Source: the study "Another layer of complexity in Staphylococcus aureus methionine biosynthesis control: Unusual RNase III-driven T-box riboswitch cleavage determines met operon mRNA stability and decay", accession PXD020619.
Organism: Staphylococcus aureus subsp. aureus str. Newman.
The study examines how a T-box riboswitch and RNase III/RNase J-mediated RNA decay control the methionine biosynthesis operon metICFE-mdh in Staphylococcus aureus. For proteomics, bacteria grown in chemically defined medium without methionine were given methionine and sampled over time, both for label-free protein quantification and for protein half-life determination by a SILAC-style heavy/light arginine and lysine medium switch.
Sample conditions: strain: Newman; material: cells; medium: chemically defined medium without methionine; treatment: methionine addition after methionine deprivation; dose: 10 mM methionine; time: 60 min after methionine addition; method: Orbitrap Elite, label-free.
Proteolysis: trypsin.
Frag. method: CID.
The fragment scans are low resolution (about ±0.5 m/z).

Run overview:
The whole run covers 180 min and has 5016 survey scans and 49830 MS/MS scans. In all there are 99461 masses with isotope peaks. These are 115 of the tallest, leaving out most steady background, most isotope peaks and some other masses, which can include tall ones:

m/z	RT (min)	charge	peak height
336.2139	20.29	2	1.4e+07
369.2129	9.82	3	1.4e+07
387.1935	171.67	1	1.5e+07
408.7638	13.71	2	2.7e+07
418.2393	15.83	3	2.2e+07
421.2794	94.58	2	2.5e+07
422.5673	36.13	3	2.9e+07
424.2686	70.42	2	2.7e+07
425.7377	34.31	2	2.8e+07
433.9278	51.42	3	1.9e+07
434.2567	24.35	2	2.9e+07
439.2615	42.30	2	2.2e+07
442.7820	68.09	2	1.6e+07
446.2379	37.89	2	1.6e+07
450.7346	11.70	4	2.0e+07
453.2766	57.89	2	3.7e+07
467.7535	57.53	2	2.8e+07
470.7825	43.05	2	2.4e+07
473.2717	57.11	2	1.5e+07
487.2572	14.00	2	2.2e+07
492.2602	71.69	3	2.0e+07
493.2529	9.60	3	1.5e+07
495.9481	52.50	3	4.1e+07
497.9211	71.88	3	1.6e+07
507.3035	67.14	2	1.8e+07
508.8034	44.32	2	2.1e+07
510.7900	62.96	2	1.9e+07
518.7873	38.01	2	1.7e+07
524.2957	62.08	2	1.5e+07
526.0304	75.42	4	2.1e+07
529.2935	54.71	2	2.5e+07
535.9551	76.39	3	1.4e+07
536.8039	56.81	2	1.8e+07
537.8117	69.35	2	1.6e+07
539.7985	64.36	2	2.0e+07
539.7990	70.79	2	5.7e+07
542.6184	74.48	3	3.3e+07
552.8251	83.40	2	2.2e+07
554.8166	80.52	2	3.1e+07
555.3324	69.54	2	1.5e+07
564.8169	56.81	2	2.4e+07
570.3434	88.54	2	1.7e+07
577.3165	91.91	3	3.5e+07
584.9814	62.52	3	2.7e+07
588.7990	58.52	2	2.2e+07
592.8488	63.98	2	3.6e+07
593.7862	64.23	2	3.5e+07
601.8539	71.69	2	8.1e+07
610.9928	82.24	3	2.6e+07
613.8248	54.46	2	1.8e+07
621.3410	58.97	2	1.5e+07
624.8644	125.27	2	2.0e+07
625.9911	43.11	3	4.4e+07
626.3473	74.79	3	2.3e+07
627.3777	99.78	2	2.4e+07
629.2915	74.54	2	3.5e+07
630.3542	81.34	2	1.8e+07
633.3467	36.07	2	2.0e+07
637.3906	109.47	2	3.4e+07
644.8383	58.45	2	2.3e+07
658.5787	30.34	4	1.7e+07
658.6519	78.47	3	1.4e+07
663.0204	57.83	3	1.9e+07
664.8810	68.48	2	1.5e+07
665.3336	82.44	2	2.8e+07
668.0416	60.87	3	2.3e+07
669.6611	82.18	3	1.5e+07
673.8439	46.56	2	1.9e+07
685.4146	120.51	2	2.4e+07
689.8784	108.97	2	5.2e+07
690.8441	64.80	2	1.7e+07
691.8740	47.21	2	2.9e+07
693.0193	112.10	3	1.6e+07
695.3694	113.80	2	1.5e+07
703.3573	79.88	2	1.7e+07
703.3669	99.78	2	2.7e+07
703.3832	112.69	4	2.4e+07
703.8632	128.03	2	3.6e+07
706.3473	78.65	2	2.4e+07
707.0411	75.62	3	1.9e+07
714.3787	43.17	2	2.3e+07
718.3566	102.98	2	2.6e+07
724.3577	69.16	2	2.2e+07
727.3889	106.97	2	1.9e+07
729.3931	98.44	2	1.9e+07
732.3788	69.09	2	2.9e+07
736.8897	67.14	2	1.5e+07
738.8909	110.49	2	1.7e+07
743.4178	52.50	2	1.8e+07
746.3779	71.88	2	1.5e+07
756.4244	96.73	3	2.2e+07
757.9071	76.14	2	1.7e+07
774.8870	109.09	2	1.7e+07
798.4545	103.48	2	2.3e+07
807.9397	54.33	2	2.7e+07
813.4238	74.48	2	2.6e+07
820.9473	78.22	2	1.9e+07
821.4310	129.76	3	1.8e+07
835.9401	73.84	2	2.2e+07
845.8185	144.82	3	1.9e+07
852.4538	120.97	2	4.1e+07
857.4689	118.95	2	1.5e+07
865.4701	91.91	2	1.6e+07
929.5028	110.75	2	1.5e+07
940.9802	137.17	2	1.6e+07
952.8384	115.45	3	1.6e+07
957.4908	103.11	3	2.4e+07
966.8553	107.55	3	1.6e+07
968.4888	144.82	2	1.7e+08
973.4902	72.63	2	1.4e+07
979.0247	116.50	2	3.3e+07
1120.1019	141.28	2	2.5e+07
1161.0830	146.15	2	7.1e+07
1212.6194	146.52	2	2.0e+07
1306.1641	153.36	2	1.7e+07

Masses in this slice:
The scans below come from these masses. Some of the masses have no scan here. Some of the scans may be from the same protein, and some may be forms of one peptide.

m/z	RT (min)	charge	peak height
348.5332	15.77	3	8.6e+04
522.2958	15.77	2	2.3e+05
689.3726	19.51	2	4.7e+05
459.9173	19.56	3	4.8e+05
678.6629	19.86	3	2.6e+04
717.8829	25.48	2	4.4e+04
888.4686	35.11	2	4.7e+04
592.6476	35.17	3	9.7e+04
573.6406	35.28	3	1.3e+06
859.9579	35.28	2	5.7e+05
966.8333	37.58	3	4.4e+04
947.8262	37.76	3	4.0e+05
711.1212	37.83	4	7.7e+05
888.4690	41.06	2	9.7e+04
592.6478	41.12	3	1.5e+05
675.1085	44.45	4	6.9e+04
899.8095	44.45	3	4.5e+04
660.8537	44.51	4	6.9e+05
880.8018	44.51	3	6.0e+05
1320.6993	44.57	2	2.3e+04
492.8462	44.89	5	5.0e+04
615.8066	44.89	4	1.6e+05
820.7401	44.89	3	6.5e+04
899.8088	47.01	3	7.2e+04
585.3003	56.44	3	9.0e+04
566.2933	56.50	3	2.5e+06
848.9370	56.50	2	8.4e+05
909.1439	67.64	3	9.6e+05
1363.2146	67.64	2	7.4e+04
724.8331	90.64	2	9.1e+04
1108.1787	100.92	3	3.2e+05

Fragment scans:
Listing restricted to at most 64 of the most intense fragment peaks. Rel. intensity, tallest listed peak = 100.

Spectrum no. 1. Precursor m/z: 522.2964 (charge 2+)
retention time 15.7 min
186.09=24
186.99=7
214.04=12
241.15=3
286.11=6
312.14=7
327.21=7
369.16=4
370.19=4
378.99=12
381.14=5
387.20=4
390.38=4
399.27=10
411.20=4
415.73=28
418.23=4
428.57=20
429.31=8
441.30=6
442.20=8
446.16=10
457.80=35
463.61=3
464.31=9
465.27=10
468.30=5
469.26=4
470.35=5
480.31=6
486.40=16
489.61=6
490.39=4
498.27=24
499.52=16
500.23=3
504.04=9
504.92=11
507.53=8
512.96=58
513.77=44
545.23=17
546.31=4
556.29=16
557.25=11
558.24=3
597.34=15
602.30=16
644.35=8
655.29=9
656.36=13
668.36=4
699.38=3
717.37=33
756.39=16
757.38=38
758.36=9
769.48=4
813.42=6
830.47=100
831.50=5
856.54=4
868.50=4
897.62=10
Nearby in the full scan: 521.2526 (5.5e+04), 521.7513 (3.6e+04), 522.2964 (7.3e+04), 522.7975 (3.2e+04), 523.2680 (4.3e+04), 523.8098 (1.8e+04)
Annotated peaks:
* 186.09 = a2
* 214.04 = b2
* 327.21 = b3
* 415.73 = y7^2
* 442.20 = b4
* 465.27 = y8^2
* 512.96 = prec-18^2
* 556.29 = b5
* 602.30 = y5
* 699.38 = y6-18
* 717.37 = y6
* 813.42 = y7-17
* 830.47 = y7
* 831.50 = y7 13C
* 897.62 = b8
Call: NVLDNNKVK
Estimated probability: 0.99

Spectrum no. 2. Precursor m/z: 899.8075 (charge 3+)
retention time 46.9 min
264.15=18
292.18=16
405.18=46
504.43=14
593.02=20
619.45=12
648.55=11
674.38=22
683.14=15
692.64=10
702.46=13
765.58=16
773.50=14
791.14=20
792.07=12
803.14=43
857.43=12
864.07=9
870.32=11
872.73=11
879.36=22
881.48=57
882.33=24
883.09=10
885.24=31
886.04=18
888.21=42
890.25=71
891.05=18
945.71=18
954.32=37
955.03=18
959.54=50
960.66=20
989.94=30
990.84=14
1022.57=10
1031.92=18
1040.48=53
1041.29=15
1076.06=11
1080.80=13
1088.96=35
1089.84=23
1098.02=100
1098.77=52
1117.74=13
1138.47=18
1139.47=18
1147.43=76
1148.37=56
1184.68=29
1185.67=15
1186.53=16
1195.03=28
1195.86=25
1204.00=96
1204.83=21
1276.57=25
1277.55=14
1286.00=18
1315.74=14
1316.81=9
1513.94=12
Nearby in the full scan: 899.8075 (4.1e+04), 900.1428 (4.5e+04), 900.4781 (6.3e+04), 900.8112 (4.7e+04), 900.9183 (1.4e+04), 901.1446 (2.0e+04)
Annotated peaks:
* 264.15 = a2
* 292.18 = b2
* 405.18 = b3
* 504.43 = b4
* 593.02 = y11^2
* 619.45 = b5
* 674.38 = y6
* 702.46 = b6-18
* 773.50 = b7-18
* 791.14 = y15^2
* 803.14 = y23^3
* 857.43 = y24^3
* 870.32 = b16^2
* 890.25 = y17^2
* 954.32 = y18^2
* 959.54 = y9
* 960.66 = y9 13C
* 989.94 = y19^2
* 1040.48 = y20^2
* 1098.02 = y21^2
* 1117.74 = b10
* 1147.43 = y22^2
* 1184.68 = y11
* 1185.67 = y11 13C
* 1204.00 = y23^2
* 1315.74 = b12
* 1316.81 = b12 13C
* 1513.94 = b14
Call: [Carbamidomethyl]-AYLVDTAKPTPTPTPKPSTPTTNNK
Estimated probability: 0.70

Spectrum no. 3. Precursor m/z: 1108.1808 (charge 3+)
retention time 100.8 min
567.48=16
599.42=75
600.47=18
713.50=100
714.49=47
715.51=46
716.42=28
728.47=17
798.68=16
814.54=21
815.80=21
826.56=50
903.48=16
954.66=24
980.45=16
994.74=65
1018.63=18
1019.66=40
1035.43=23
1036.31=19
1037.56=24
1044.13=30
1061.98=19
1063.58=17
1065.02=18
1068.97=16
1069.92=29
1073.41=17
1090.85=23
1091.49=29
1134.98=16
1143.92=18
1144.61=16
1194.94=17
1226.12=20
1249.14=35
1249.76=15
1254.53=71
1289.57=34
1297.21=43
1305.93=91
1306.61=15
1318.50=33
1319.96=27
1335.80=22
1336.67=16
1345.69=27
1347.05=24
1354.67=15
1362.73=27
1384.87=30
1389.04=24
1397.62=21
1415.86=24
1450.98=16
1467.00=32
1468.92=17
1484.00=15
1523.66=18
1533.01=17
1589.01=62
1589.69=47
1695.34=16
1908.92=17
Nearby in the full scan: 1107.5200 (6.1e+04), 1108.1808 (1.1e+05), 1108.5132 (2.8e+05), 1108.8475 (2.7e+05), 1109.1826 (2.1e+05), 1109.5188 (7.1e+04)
Annotated peaks:
* 599.42 = y5
* 600.47 = y5 13C
* 713.50 = y6
* 714.49 = y6 13C
* 826.56 = y7
* 954.66 = y8
* 994.74 = y17^2
* 1018.63 = b10-18
* 1044.13 = y18^2
* 1063.58 = b20^2
* 1143.92 = y20^2
* 1249.14 = b23^2
* 1254.53 = y22^2
* 1289.57 = y23^2
* 1305.93 = b24^2
* 1335.80 = b13
* 1336.67 = b13 13C
* 1347.05 = y24^2
* 1362.73 = b25^2
* 1397.62 = y25^2
* 1467.00 = b27-18^2
* 1589.01 = b29^2
Call: TNTNVTNAGYSLVDDEDDNSENQINPELIK
Estimated probability: 0.90

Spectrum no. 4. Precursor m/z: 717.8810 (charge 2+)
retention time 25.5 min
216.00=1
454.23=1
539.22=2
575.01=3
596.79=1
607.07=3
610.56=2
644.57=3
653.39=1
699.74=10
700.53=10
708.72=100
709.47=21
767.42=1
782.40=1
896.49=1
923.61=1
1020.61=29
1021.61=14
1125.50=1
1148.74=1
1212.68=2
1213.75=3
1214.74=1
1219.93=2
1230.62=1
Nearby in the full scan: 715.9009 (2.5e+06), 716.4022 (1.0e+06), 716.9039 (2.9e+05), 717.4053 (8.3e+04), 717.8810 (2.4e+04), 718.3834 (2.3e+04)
Annotated peaks:
* 539.22 = y4
* 575.01 = y10^2
* 610.56 = y11^2
* 708.72 = prec-18^2
* 767.42 = b8
* 896.49 = b9
* 1020.61 = y9
* 1021.61 = y9 13C
* 1125.50 = b11
Call: [Carbamidomethyl]-SAAKPAALETQYK
Estimated probability: 0.70

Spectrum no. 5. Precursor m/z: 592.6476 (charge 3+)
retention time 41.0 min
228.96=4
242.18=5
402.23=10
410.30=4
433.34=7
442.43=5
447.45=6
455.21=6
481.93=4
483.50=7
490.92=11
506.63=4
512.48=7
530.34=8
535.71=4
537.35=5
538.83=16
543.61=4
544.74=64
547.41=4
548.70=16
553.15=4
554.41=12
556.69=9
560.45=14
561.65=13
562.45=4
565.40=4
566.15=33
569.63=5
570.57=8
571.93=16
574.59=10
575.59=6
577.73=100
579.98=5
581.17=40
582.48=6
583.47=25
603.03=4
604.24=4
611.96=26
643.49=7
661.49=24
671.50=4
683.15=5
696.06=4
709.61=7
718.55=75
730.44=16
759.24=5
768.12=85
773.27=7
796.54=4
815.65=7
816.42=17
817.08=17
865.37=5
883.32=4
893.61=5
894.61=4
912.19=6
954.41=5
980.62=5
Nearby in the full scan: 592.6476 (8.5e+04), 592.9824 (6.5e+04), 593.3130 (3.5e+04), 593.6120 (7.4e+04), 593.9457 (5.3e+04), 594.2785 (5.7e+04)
Annotated peaks:
* 242.18 = b2
* 402.23 = y4
* 447.45 = y8^2
* 455.21 = b4
* 490.92 = y9^2
* 530.34 = y5
* 544.74 = y15^3
* 554.41 = b5
* 611.96 = y11^2
* 643.49 = y6
* 661.49 = y12^2
* 718.55 = y13^2
* 730.44 = y7
* 768.12 = y14^2
* 796.54 = b7
* 815.65 = b15^2
* 816.42 = y15^2
* 883.32 = b8
* 893.61 = y8
* 980.62 = y9
Call: [Carbamidomethyl]-SPVNVNQSYSIKPGTK
Estimated probability: 0.80

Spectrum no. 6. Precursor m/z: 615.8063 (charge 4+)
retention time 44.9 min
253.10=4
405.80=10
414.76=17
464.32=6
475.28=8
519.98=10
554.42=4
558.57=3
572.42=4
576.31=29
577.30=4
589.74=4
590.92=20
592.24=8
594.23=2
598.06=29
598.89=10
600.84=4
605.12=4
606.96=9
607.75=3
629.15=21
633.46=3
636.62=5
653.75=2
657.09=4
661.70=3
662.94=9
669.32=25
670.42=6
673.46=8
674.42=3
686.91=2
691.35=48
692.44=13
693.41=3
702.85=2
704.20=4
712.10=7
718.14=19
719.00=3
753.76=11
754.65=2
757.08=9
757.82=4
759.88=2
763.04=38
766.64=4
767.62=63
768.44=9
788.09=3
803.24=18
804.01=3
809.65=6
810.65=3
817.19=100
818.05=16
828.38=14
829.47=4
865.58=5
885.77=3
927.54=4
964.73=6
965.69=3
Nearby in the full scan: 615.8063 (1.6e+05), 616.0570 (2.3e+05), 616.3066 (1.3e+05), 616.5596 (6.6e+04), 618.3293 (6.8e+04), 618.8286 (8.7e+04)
Annotated peaks:
* 414.76 = y7^2
* 475.28 = y4
* 519.98 = b9^2
* 554.42 = b4
* 576.31 = y5
* 577.30 = y5 13C
* 629.15 = b17^3
* 669.32 = b5
* 670.42 = b5 13C
* 691.35 = y6
* 692.44 = y6 13C
* 718.14 = b13^2
* 763.04 = b21^3
* 767.62 = b14^2
* 817.19 = b15^2
* 828.38 = y7
* 829.47 = y7 13C
* 927.54 = y8
Call: YAYRN[Deamidated]GVGRPEGIVVHDTANDR
Estimated probability: 0.95

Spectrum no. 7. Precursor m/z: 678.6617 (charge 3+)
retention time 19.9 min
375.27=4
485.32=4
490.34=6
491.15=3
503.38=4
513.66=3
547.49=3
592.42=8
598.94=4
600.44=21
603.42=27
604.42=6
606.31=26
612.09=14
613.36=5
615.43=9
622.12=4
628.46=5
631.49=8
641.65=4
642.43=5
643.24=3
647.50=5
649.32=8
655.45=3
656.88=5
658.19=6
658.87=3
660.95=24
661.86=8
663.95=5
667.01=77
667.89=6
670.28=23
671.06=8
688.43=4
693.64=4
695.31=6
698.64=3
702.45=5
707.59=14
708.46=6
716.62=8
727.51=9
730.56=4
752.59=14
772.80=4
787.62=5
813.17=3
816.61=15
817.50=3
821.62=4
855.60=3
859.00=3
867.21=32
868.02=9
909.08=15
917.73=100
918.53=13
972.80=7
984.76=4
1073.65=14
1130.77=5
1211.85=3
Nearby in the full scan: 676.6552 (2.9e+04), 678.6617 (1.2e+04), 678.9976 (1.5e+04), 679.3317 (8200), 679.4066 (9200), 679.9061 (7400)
Annotated peaks:
* 375.27 = y3
* 490.34 = y4
* 603.42 = y5
* 604.42 = y5 13C
* 612.09 = y16^3
* 667.01 = b12^2
* 702.45 = y6
* 707.59 = b13-18^2
* 752.59 = y13^2
* 816.61 = y14^2 or y7
* 867.21 = y15^2
* 917.73 = y16^2
Call: AETTQDQTTNKNVLDNNK
Estimated probability: 0.99

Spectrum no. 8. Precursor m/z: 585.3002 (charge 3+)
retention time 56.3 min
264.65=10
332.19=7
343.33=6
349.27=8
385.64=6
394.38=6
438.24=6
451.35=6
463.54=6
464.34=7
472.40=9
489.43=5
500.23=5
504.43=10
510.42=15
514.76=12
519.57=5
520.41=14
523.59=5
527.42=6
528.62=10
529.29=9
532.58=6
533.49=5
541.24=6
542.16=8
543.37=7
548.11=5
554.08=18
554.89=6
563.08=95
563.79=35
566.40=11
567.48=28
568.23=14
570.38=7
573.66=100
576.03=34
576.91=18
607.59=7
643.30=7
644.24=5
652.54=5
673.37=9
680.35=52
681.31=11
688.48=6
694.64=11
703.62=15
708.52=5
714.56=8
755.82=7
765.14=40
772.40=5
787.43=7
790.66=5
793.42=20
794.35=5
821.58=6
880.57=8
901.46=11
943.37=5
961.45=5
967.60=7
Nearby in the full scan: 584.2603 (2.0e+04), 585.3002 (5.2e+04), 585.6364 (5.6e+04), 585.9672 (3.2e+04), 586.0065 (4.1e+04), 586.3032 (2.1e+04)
Annotated peaks:
* 349.27 = b2
* 451.35 = y3
* 472.40 = b8-18^2
* 541.24 = y9^2
* 566.40 = y4
* 652.54 = b11^2
* 673.37 = b5
* 680.35 = y5
* 681.31 = y5 13C
* 703.62 = y12^2
* 787.43 = b6
* 793.42 = y6
* 794.35 = y6 13C
* 880.57 = y7
* 961.45 = b8
* 967.60 = y8
Call: [Carbamidomethyl]-YKPQVNSSINDYIR
Estimated probability: 0.60
Other contenders: YK[Carbamidomethyl]PQVNSSINDYIR (confidence 0.15)

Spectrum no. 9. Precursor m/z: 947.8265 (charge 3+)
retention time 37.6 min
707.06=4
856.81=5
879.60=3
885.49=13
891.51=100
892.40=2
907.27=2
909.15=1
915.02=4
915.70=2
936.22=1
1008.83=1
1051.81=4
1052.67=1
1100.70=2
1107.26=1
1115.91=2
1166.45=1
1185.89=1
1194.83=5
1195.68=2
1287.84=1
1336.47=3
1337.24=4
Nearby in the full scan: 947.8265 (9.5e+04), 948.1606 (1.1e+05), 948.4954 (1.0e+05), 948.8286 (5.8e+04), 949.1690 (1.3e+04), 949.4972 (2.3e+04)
Annotated peaks:
* 856.81 = y17^2
* 885.49 = y9-17 or y26-18^3
* 891.51 = y26^3
* 907.27 = y18^2
* 915.02 = y27^3
* 1051.81 = y21^2
* 1100.70 = y11
* 1194.83 = y24^2
* 1336.47 = y26^2
Call: VAPWGTQSTTTPTTPSKPTTPSKPSTGK
Estimated probability: 0.90

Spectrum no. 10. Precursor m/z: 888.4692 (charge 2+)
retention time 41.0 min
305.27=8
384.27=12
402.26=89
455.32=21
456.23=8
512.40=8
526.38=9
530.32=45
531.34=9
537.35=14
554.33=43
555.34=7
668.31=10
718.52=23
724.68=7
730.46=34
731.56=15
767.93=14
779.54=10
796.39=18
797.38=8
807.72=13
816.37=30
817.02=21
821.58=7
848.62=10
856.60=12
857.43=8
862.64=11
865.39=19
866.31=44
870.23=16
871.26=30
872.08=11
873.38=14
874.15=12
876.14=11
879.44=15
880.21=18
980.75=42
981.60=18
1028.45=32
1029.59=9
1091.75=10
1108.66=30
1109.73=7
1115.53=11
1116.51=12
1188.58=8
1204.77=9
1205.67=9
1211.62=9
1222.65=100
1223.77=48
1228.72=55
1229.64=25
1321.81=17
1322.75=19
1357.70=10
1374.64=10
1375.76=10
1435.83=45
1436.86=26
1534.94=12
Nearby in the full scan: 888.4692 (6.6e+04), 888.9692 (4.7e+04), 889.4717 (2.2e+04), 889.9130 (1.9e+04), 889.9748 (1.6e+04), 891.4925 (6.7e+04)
Annotated peaks:
* 305.27 = y3
* 384.27 = y4-18
* 402.26 = y4
* 455.32 = b4
* 456.23 = b4 13C
* 512.40 = y5-18
* 526.38 = a5
* 530.32 = y5
* 531.34 = y5 13C
* 537.35 = b5-17
* 554.33 = b5
* 555.34 = b5 13C
* 668.31 = b6
* 718.52 = y13^2
* 730.46 = y7
* 731.56 = y7 13C
* 767.93 = y14^2
* 779.54 = b7-17
* 796.39 = b7
* 797.38 = b7 13C
* 865.39 = b8-18
* 879.44 = prec-18^2
* 980.75 = y9
* 981.60 = y9 13C
* 1028.45 = b9-18
* 1029.59 = b9-18 13C
* 1108.66 = y10
* 1109.73 = y10 13C
* 1115.53 = b10-18
* 1116.51 = b10-17
* 1222.65 = y11
* 1223.77 = y11 13C
* 1228.72 = b11-18
* 1321.81 = y12
* 1357.70 = b12-17
* 1374.64 = b12
* 1375.76 = b12 13C
* 1435.83 = y13
* 1436.86 = y13 13C
* 1534.94 = y14
Call: [Carbamidomethyl]-SPVNVNQSYSIKPGTK
Estimated probability: 0.75

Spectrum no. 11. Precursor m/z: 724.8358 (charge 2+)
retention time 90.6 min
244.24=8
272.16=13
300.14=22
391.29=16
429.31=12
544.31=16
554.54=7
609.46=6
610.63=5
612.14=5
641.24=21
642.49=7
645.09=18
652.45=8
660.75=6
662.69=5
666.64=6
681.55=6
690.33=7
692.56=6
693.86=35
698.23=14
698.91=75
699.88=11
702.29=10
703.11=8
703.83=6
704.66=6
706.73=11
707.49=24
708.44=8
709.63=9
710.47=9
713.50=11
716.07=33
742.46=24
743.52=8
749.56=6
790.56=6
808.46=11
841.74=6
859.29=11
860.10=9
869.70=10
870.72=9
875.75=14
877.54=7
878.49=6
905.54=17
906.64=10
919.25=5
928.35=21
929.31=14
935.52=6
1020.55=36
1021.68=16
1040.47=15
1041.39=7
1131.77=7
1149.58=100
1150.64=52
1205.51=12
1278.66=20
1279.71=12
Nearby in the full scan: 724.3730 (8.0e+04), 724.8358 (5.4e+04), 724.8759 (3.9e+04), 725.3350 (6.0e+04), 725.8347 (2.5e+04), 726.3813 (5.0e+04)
Annotated peaks:
* 244.24 = y2
* 272.16 = a2
* 300.14 = b2
* 391.29 = y3
* 429.31 = b3
* 544.31 = b4
* 554.54 = y4
* 690.33 = b5-17
* 707.49 = b5
* 708.44 = b5 13C
* 716.07 = prec-18^2
* 742.46 = y6
* 743.52 = y6 13C
* 808.46 = b6
* 877.54 = b7-18
* 905.54 = y7
* 906.64 = y7 13C
* 1020.55 = y8
* 1021.68 = y8 13C
* 1040.47 = b8-18
* 1041.39 = b8-18 13C
* 1149.58 = y9
* 1150.64 = y9 13C
* 1205.51 = b9
* 1278.66 = y10
* 1279.71 = y10 13C
Call: [Carbamidomethyl]-IEEDYTSYFPK
Estimated probability: 0.75

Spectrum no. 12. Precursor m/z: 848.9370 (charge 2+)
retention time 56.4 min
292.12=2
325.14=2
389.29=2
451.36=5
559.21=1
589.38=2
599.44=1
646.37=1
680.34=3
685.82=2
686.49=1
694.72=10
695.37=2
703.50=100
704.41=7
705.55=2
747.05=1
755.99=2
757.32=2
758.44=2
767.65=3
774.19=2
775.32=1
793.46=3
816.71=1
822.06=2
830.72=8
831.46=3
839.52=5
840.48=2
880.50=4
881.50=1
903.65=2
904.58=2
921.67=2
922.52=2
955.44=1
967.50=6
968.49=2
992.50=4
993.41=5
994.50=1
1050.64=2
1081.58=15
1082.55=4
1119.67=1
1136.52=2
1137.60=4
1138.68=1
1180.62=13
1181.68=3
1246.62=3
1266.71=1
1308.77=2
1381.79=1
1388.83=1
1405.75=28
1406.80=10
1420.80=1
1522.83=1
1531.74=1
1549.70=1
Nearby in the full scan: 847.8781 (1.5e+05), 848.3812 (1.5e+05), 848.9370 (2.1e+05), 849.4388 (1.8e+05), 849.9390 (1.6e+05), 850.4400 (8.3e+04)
Annotated peaks:
* 451.36 = y3
* 680.34 = y5
* 694.72 = y12-18^2
* 703.50 = y12^2
* 767.65 = y13^2
* 793.46 = y6
* 880.50 = y7
* 881.50 = y7 13C
* 904.58 = b8
* 967.50 = y8
* 968.49 = y8 13C
* 1081.58 = y9
* 1082.55 = y9 13C
* 1180.62 = y10
* 1181.68 = y10 13C
* 1246.62 = b11
* 1405.75 = y12
* 1406.80 = y12 13C
* 1522.83 = b13
Call: YKPQVNSSINDYIR
Estimated probability: 0.99

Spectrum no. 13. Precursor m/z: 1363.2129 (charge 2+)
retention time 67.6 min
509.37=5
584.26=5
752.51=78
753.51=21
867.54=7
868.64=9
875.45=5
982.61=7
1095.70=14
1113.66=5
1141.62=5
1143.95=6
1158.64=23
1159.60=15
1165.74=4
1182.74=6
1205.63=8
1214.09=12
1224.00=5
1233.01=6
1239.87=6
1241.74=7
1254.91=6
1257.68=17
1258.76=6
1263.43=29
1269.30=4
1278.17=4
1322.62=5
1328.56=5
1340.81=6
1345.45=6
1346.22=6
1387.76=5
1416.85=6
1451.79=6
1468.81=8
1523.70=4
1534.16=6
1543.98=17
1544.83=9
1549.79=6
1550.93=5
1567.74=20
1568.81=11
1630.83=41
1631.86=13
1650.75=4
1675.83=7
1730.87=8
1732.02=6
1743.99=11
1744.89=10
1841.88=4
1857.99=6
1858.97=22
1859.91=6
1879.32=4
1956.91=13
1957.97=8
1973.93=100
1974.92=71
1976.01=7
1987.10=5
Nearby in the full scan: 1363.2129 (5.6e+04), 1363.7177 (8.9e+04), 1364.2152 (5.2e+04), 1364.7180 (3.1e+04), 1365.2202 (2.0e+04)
Annotated peaks:
* 752.51 = y7
* 753.51 = y7 13C
* 867.54 = y8
* 868.64 = b8
* 982.61 = b9
* 1095.70 = b10
* 1141.62 = y10-17
* 1158.64 = y10
* 1159.60 = y10 13C
* 1165.74 = b11-17
* 1182.74 = b11
* 1214.09 = y22^2
* 1257.68 = y11
* 1258.76 = y11 13C
* 1263.43 = y23^2
* 1322.62 = b13-18
* 1340.81 = b13
* 1451.79 = b14-17
* 1468.81 = b14
* 1543.98 = y14
* 1544.83 = y14 13C
* 1549.79 = b15-18
* 1567.74 = b15
* 1568.81 = b15 13C
* 1630.83 = y15
* 1631.86 = y15 13C
* 1730.87 = b16
* 1732.02 = b16 13C
* 1743.99 = y16
* 1744.89 = y16 13C
* 1841.88 = b17-17
* 1857.99 = y17
* 1858.97 = b17
* 1859.91 = b17 13C
* 1956.91 = b18-17
* 1957.97 = b18-17 13C
* 1973.93 = b18
* 1974.92 = b18 13C
Call: AEVKNPTQNISGTQVYQDPAIVQPK
Estimated probability: 0.99

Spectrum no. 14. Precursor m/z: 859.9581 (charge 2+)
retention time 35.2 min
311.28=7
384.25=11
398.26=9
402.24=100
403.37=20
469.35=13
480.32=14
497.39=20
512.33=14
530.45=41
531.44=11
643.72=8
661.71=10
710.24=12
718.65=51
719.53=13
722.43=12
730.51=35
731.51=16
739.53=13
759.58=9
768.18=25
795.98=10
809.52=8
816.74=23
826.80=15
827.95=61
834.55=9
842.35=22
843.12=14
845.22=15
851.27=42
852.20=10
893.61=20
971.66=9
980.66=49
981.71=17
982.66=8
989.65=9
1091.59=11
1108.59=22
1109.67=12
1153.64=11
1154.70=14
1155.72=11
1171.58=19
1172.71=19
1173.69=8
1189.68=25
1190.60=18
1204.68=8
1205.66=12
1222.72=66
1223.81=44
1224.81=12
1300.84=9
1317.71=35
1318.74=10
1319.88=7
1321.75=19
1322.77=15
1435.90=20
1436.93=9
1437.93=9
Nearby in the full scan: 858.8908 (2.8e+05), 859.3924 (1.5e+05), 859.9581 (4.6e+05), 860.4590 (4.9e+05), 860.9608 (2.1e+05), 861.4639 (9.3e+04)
Annotated peaks:
* 398.26 = b4
* 402.24 = y4
* 403.37 = y4 13C
* 469.35 = a5
* 480.32 = b5-17
* 497.39 = b5
* 530.45 = y5
* 531.44 = y5 13C
* 661.71 = y12^2
* 718.65 = y13^2
* 722.43 = b7-17
* 730.51 = y7
* 731.51 = y7 13C
* 739.53 = b7
* 768.18 = y14^2
* 809.52 = b8-17
* 816.74 = y15^2
* 851.27 = prec-18^2
* 893.61 = y8
* 980.66 = y9
* 981.71 = y9 13C
* 989.65 = b9
* 1108.59 = y10
* 1109.67 = y10 13C
* 1171.58 = b11-18
* 1189.68 = b11
* 1190.60 = b11 13C
* 1204.68 = y11-18
* 1205.66 = y11-17
* 1222.72 = y11
* 1223.81 = y11 13C
* 1300.84 = b12-17
* 1317.71 = b12
* 1318.74 = b12 13C
* 1321.75 = y12
* 1322.77 = y12 13C
* 1435.90 = y13
* 1436.93 = y13 13C
Call: SPVNVNQSYSIKPGTK
Estimated probability: 0.99

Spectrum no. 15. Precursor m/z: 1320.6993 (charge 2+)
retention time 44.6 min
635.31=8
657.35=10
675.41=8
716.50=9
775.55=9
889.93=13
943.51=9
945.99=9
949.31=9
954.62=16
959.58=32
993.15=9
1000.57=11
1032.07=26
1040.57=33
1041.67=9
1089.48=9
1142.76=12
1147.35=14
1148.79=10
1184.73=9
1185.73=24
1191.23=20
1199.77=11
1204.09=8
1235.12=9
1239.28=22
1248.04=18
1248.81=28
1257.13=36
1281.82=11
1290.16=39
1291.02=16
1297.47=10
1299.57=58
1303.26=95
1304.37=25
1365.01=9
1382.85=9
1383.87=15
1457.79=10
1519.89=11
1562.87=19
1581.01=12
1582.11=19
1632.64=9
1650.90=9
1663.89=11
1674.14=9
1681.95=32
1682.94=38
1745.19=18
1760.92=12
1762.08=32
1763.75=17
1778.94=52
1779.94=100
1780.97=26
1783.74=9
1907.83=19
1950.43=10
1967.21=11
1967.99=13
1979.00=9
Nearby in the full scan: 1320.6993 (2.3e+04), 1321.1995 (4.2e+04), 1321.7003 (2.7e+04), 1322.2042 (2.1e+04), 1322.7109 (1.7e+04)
Annotated peaks:
* 635.31 = a6
* 657.35 = y6-17
* 716.50 = b7-18
* 775.55 = y7
* 889.93 = y17^2 or b17^2
* 959.58 = b9 or y9
* 1147.35 = y22^2
* 1184.73 = y11
* 1382.85 = y13
* 1562.87 = y15-18
* 1581.01 = y15
* 1663.89 = y16-18 or b16-18
* 1681.95 = y16
* 1682.94 = y16 13C
* 1760.92 = y17-18 or b17-18
* 1778.94 = y17
* 1967.21 = b19
Call: AYLVDTAKPTPTPTPKPSTPTTNNK
Estimated probability: 0.99

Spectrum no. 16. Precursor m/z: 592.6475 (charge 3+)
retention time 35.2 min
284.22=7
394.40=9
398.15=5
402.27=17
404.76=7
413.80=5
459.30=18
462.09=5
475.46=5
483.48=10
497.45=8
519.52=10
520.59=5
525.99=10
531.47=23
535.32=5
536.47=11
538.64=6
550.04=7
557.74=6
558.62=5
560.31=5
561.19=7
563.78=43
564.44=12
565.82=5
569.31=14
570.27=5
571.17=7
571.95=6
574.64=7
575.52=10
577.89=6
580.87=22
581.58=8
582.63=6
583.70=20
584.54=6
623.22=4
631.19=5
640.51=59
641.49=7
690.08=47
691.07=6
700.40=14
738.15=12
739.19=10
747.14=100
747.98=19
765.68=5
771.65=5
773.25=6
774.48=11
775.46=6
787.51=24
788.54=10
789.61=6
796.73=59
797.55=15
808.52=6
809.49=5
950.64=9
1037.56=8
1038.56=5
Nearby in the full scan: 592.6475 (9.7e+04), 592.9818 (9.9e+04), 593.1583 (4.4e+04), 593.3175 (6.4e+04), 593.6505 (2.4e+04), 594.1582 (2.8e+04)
Compared with scan 14, the neutral mass is about 57.02 Da heavier. Recurring here: scan 14's b4, b5 and y4. Shifted by that mass, divided by the ion's charge: scan 14's y7 to 787.51, y8 to 950.64, y9 to 1037.56, y12^2 to 690.08, y13^2 to 747.14.
Annotated peaks:
* 284.22 = b3
* 394.40 = y7^2
* 398.15 = b4
* 402.27 = y4
* 413.80 = b8^2
* 497.45 = b5
* 519.52 = y9^2
* 531.47 = y14^3
* 563.78 = y15^3
* 569.31 = y5-18
* 570.27 = y5-18 13C
* 583.70 = y10^2
* 640.51 = y11^2
* 690.08 = y12^2
* 700.40 = y6
* 747.14 = y13^2
* 787.51 = y7
* 788.54 = y7 13C
* 796.73 = y14^2
* 950.64 = y8
* 1037.56 = y9
* 1038.56 = y9 13C
Call: SPVNVNQSYSIK[Carbamidomethyl]PGTK
Estimated probability: 0.65
Other contenders: SPVNVNQSYSIKPGTK[Carbamidomethyl] (confidence 0.05)

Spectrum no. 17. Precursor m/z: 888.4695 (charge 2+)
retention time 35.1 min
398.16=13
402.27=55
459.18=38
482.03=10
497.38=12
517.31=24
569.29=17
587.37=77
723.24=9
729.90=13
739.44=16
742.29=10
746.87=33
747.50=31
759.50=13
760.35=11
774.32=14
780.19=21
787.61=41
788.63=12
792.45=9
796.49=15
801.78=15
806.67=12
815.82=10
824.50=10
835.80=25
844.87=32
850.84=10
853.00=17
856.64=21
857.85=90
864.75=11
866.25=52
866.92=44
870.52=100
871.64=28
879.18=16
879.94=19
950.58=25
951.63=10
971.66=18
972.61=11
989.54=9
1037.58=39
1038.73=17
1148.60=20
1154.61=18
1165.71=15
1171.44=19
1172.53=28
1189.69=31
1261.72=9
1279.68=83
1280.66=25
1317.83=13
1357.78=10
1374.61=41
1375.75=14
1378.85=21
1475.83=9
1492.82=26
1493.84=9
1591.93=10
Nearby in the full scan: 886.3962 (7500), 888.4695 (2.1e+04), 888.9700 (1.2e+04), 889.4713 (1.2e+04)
Compared with scan 14, this peptide measures about 57.02 Da heavier. The peaks in common include scan 14's b4, b5, b7, b9, b11 and y4. Moved by the same mass: that scan's b12 to 1374.61, y5 to 587.37, y7 to 787.61, y8 to 950.58, y9 to 1037.58.
Annotated peaks:
* 398.16 = b4
* 402.27 = y4
* 497.38 = b5
* 587.37 = y5
* 739.44 = b7
* 746.87 = y13^2
* 787.61 = y7
* 788.63 = y7 13C
* 796.49 = y14^2
* 844.87 = y15^2
* 950.58 = y8
* 951.63 = y8 13C
* 989.54 = b9
* 1037.58 = y9
* 1038.73 = y9 13C
* 1148.60 = y10-17
* 1165.71 = y10
* 1172.53 = b11-17
* 1189.69 = b11
* 1261.72 = y11-18
* 1279.68 = y11
* 1280.66 = y11 13C
* 1357.78 = b12-17
* 1374.61 = b12
* 1375.75 = b12 13C
* 1378.85 = y12
* 1475.83 = y13-17
* 1492.82 = y13
* 1493.84 = y13 13C
* 1591.93 = y14
Call: SPVNVNQSYSIK[Carbamidomethyl]PGTK
Estimated probability: 0.75

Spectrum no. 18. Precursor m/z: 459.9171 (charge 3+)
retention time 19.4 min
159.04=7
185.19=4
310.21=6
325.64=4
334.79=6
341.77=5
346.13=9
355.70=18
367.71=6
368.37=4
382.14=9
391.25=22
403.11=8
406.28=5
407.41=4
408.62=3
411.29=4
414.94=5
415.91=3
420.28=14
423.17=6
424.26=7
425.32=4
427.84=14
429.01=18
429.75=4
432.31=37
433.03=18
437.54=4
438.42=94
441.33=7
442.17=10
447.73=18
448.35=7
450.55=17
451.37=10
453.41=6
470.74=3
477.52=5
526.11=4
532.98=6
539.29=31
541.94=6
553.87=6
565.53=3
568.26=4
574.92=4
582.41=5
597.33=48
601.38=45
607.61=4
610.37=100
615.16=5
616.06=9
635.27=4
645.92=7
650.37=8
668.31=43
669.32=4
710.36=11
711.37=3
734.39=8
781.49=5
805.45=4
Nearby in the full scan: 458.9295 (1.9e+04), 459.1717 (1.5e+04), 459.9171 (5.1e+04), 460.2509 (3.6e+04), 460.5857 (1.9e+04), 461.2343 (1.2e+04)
Annotated peaks:
* 159.04 = b2
* 310.21 = y2
* 355.70 = b8^2
* 391.25 = y6^2
* 420.28 = b9^2 or y3-18
* 438.42 = y3
* 470.74 = b10^2
* 539.29 = y4
* 574.92 = y10^2
* 597.33 = b7
* 601.38 = y11-18^2
* 610.37 = y11^2
* 645.92 = y12^2
* 650.37 = y5-18
* 668.31 = y5
* 669.32 = y5 13C
* 710.36 = b8
* 711.37 = b8 13C
* 781.49 = y6
Call: SAAKPAALETQYK
Estimated probability: 0.99

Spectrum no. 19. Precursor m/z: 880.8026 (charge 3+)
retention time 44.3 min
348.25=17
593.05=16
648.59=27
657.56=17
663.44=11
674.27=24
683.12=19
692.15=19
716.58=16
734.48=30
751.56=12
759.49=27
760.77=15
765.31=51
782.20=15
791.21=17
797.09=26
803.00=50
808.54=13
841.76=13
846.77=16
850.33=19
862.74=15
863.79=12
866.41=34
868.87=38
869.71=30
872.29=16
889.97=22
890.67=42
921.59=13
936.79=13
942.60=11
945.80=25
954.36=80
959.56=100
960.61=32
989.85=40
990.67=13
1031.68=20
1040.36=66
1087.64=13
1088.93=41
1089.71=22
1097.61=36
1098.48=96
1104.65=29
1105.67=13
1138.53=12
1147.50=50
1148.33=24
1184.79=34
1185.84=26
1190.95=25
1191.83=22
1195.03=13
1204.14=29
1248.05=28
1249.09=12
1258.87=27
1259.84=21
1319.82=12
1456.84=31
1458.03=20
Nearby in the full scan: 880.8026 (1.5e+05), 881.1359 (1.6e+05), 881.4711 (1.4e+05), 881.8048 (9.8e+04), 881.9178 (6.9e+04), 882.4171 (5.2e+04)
Annotated peaks:
* 348.25 = b3
* 663.44 = b6
* 692.15 = y13^2
* 734.48 = b7
* 765.31 = y22^3
* 791.21 = y15^2
* 803.00 = y23^3
* 841.76 = y16^2 or b16^2
* 889.97 = y17^2 or b17^2
* 942.60 = b9-17 or y9-17
* 954.36 = y18^2
* 959.56 = y9 or b9
* 989.85 = y19^2
* 1040.36 = y20^2
* 1087.64 = y10
* 1097.61 = y21^2
* 1147.50 = y22^2
* 1184.79 = y11
* 1185.84 = y11 13C
* 1190.95 = b23^2
* 1204.14 = y23^2
* 1248.05 = b24^2
* 1258.87 = b12
* 1259.84 = b12 13C
* 1456.84 = b14
* 1458.03 = b14 13C
Call: AYLVDTAKPTPTPTPKPSTPTTNNK
Estimated probability: 0.99

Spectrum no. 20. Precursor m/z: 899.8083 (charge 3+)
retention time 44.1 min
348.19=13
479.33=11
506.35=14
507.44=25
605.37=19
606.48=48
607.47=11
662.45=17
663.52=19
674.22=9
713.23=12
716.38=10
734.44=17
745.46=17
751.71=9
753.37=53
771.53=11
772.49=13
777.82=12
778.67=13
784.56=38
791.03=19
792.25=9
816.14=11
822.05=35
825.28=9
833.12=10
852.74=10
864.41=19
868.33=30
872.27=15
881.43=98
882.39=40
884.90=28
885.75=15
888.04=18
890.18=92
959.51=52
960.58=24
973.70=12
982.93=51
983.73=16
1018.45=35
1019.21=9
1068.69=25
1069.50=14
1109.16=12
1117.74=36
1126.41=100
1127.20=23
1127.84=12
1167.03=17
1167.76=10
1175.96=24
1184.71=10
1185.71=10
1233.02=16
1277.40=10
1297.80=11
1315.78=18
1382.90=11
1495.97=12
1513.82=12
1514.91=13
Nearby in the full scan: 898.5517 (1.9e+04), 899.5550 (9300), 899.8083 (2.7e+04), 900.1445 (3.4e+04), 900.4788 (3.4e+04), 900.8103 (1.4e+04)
Relative to scan 19, this peptide measures about 57.02 Da heavier. Recurring here: scan 19's b3, b6, b7, y11 and y15^2. Shifted by that mass, divided by the ion's charge: scan 19's b12 to 1315.78, b14 to 1513.82, y18^2 to 982.93, y19^2 to 1018.45, y20^2 to 1068.69.
Annotated peaks:
* 348.19 = b3
* 663.52 = b6
* 674.22 = y6
* 716.38 = b7-18
* 734.44 = b7
* 784.56 = y22^3
* 791.03 = y15^2
* 822.05 = y23^3
* 890.18 = y17^2
* 959.51 = y9
* 960.58 = y9 13C
* 982.93 = y18^2
* 1018.45 = y19^2
* 1068.69 = y20^2
* 1117.74 = b10
* 1126.41 = y21^2
* 1175.96 = y22^2
* 1184.71 = y11
* 1297.80 = b12-18
* 1315.78 = b12
* 1382.90 = y13
* 1513.82 = b14
* 1514.91 = b14 13C
Call: AYLVDTAK[Carbamidomethyl]PTPTPTPKPSTPTTNNK
Estimated probability: 0.90

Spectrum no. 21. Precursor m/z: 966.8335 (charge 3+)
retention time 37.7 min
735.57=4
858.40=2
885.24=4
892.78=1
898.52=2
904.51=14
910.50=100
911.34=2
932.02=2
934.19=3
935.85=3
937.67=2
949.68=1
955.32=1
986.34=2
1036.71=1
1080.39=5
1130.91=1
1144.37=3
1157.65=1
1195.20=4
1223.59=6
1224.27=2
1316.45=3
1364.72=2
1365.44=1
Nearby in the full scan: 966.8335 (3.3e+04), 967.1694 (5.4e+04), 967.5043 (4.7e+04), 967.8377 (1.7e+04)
Annotated peaks:
* 735.57 = y14^2
* 885.24 = y17^2
* 904.51 = y26-18^3 or y26-17^3
* 910.50 = y26^3 or b9-18
* 934.19 = y27^3
* 935.85 = y18^2
* 1080.39 = y21^2
* 1144.37 = y22^2
* 1223.59 = y24^2
* 1316.45 = y25^2
Call: VAPWGTQSTTTPTTPSKPTTPSK[Carbamidomethyl]PSTGK
Estimated probability: 0.30

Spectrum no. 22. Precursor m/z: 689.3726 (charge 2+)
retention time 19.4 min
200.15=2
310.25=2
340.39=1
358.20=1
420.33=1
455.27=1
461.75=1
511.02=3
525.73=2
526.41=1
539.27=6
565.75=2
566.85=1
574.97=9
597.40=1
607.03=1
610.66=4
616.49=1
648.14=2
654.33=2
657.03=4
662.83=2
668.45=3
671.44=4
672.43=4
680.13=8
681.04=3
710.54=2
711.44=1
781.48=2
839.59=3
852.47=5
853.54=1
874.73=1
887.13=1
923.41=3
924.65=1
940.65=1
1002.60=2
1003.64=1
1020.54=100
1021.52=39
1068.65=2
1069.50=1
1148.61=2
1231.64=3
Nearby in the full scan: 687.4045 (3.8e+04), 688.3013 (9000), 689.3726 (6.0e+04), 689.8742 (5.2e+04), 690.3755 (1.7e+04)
Same neutral mass as scan 18, at another charge and at about the same time. The peaks in common include scan 18's b8, y2, y4, y5, y6, y10^2 and y11^2.
Annotated peaks:
* 310.25 = y2
* 511.02 = y9^2
* 539.27 = y4
* 574.97 = y10^2
* 610.66 = y11^2
* 668.45 = y5
* 710.54 = b8
* 711.44 = b8 13C
* 781.48 = y6
* 839.59 = b9
* 852.47 = y7
* 853.54 = y7 13C
* 1020.54 = y9
* 1021.52 = y9 13C
* 1068.65 = b11
* 1069.50 = b11 13C
* 1231.64 = b12
Call: SAAKPAALETQYK
Estimated probability: 0.99

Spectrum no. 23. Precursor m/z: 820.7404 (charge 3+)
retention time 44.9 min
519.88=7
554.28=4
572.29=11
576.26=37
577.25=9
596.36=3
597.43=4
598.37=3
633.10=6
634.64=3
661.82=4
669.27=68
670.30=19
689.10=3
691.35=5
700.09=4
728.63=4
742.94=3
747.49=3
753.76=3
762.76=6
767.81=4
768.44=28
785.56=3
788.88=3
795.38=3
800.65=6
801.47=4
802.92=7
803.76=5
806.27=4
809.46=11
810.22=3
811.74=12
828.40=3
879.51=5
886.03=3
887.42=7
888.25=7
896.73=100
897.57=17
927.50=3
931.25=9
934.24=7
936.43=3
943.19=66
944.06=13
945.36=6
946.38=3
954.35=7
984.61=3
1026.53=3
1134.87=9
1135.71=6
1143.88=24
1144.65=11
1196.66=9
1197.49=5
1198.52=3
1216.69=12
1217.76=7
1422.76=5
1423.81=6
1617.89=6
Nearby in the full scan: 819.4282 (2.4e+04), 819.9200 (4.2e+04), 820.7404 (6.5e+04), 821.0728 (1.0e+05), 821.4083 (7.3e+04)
Same neutral mass as scan 6, in a different charge state and at about the same time. Shared peaks include scan 6's b4, b5, b9^2, y5, y6, y7 and y8.
Annotated peaks:
* 519.88 = b9^2
* 554.28 = b4
* 576.26 = y5
* 577.25 = y5 13C
* 669.27 = b5
* 670.30 = b5 13C
* 691.35 = y6
* 809.46 = y15-18^2
* 828.40 = y7
* 896.73 = y17^2
* 927.50 = y8
* 943.19 = b17^2
* 1026.53 = y9
* 1134.87 = b21-18^2 or b21-17^2
* 1143.88 = b21^2
* 1196.66 = y11
* 1197.49 = y11 13C
* 1422.76 = y13
* 1423.81 = y13 13C
Call: YAYRN[Deamidated]GVGRPEGIVVHDTANDR
Estimated probability: 0.98

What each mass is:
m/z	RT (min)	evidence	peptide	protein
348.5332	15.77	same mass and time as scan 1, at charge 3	NVLDNNKVK	a variant or close relative of atl
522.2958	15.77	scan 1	NVLDNNKVK	a variant or close relative of atl
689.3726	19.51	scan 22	SAAKPAALETQYK	atl
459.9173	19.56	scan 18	SAAKPAALETQYK	atl
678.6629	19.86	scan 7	AETTQDQTTNKNVLDNNK	a variant or close relative of atl
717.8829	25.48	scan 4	[Carbamidomethyl]-SAAKPAALETQYK (uncertain)	atl, if the peptide is right
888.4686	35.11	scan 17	SPVNVNQSYSIK[Carbamidomethyl]PGTK (uncertain)	a variant or close relative of atl, if the peptide is right
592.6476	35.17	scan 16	SPVNVNQSYSIK[Carbamidomethyl]PGTK (uncertain)	a variant or close relative of atl, if the peptide is right
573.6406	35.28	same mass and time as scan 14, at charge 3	SPVNVNQSYSIKPGTK	a variant or close relative of atl
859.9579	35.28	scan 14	SPVNVNQSYSIKPGTK	a variant or close relative of atl
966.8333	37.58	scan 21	VAPWGTQSTTTPTTPSKPTTPSK[Carbamidomethyl]PSTGK (only a guess)	a variant or close relative of atl, if the peptide is right
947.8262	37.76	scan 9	VAPWGTQSTTTPTTPSKPTTPSKPSTGK	a variant or close relative of atl
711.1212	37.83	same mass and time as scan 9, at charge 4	VAPWGTQSTTTPTTPSKPTTPSKPSTGK	a variant or close relative of atl
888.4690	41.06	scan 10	[Carbamidomethyl]-SPVNVNQSYSIKPGTK (uncertain)	a variant or close relative of atl, if the peptide is right
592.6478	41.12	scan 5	[Carbamidomethyl]-SPVNVNQSYSIKPGTK (uncertain)	a variant or close relative of atl, if the peptide is right
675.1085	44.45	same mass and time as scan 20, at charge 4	AYLVDTAK[Carbamidomethyl]PTPTPTPKPSTPTTNNK	a variant or close relative of atl
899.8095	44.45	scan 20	AYLVDTAK[Carbamidomethyl]PTPTPTPKPSTPTTNNK	a variant or close relative of atl
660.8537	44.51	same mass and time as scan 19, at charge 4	AYLVDTAKPTPTPTPKPSTPTTNNK	a variant or close relative of atl
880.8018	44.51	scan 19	AYLVDTAKPTPTPTPKPSTPTTNNK	a variant or close relative of atl
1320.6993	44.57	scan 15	AYLVDTAKPTPTPTPKPSTPTTNNK	a variant or close relative of atl
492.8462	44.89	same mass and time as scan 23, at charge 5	YAYRN[Deamidated]GVGRPEGIVVHDTANDR	atl
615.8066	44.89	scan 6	YAYRN[Deamidated]GVGRPEGIVVHDTANDR	atl
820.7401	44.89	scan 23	YAYRN[Deamidated]GVGRPEGIVVHDTANDR	atl
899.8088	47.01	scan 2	[Carbamidomethyl]-AYLVDTAKPTPTPTPKPSTPTTNNK (uncertain)	a variant or close relative of atl, if the peptide is right
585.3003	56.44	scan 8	[Carbamidomethyl]-YKPQVNSSINDYIR (uncertain)	atl, if the peptide is right
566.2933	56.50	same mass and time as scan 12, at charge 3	YKPQVNSSINDYIR	atl
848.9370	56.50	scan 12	YKPQVNSSINDYIR	atl
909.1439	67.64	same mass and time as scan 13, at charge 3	AEVKNPTQNISGTQVYQDPAIVQPK	atl
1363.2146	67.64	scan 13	AEVKNPTQNISGTQVYQDPAIVQPK	atl
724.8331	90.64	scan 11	[Carbamidomethyl]-IEEDYTSYFPK (uncertain)	atl, if the peptide is right
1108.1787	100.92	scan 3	TNTNVTNAGYSLVDDEDDNSENQINPELIK	a variant or close relative of atl

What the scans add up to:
- Scans 1, 3, 6, 7, 9, 12, 13, 14, 15, 18, 19, 20, 22 and 23: 10 peptides of Bifunctional autolysin (atl, P0C5Z8) or of its close relatives. Scans 2, 4, 5, 8, 10, 11, 16, 17 and 21 may belong here too.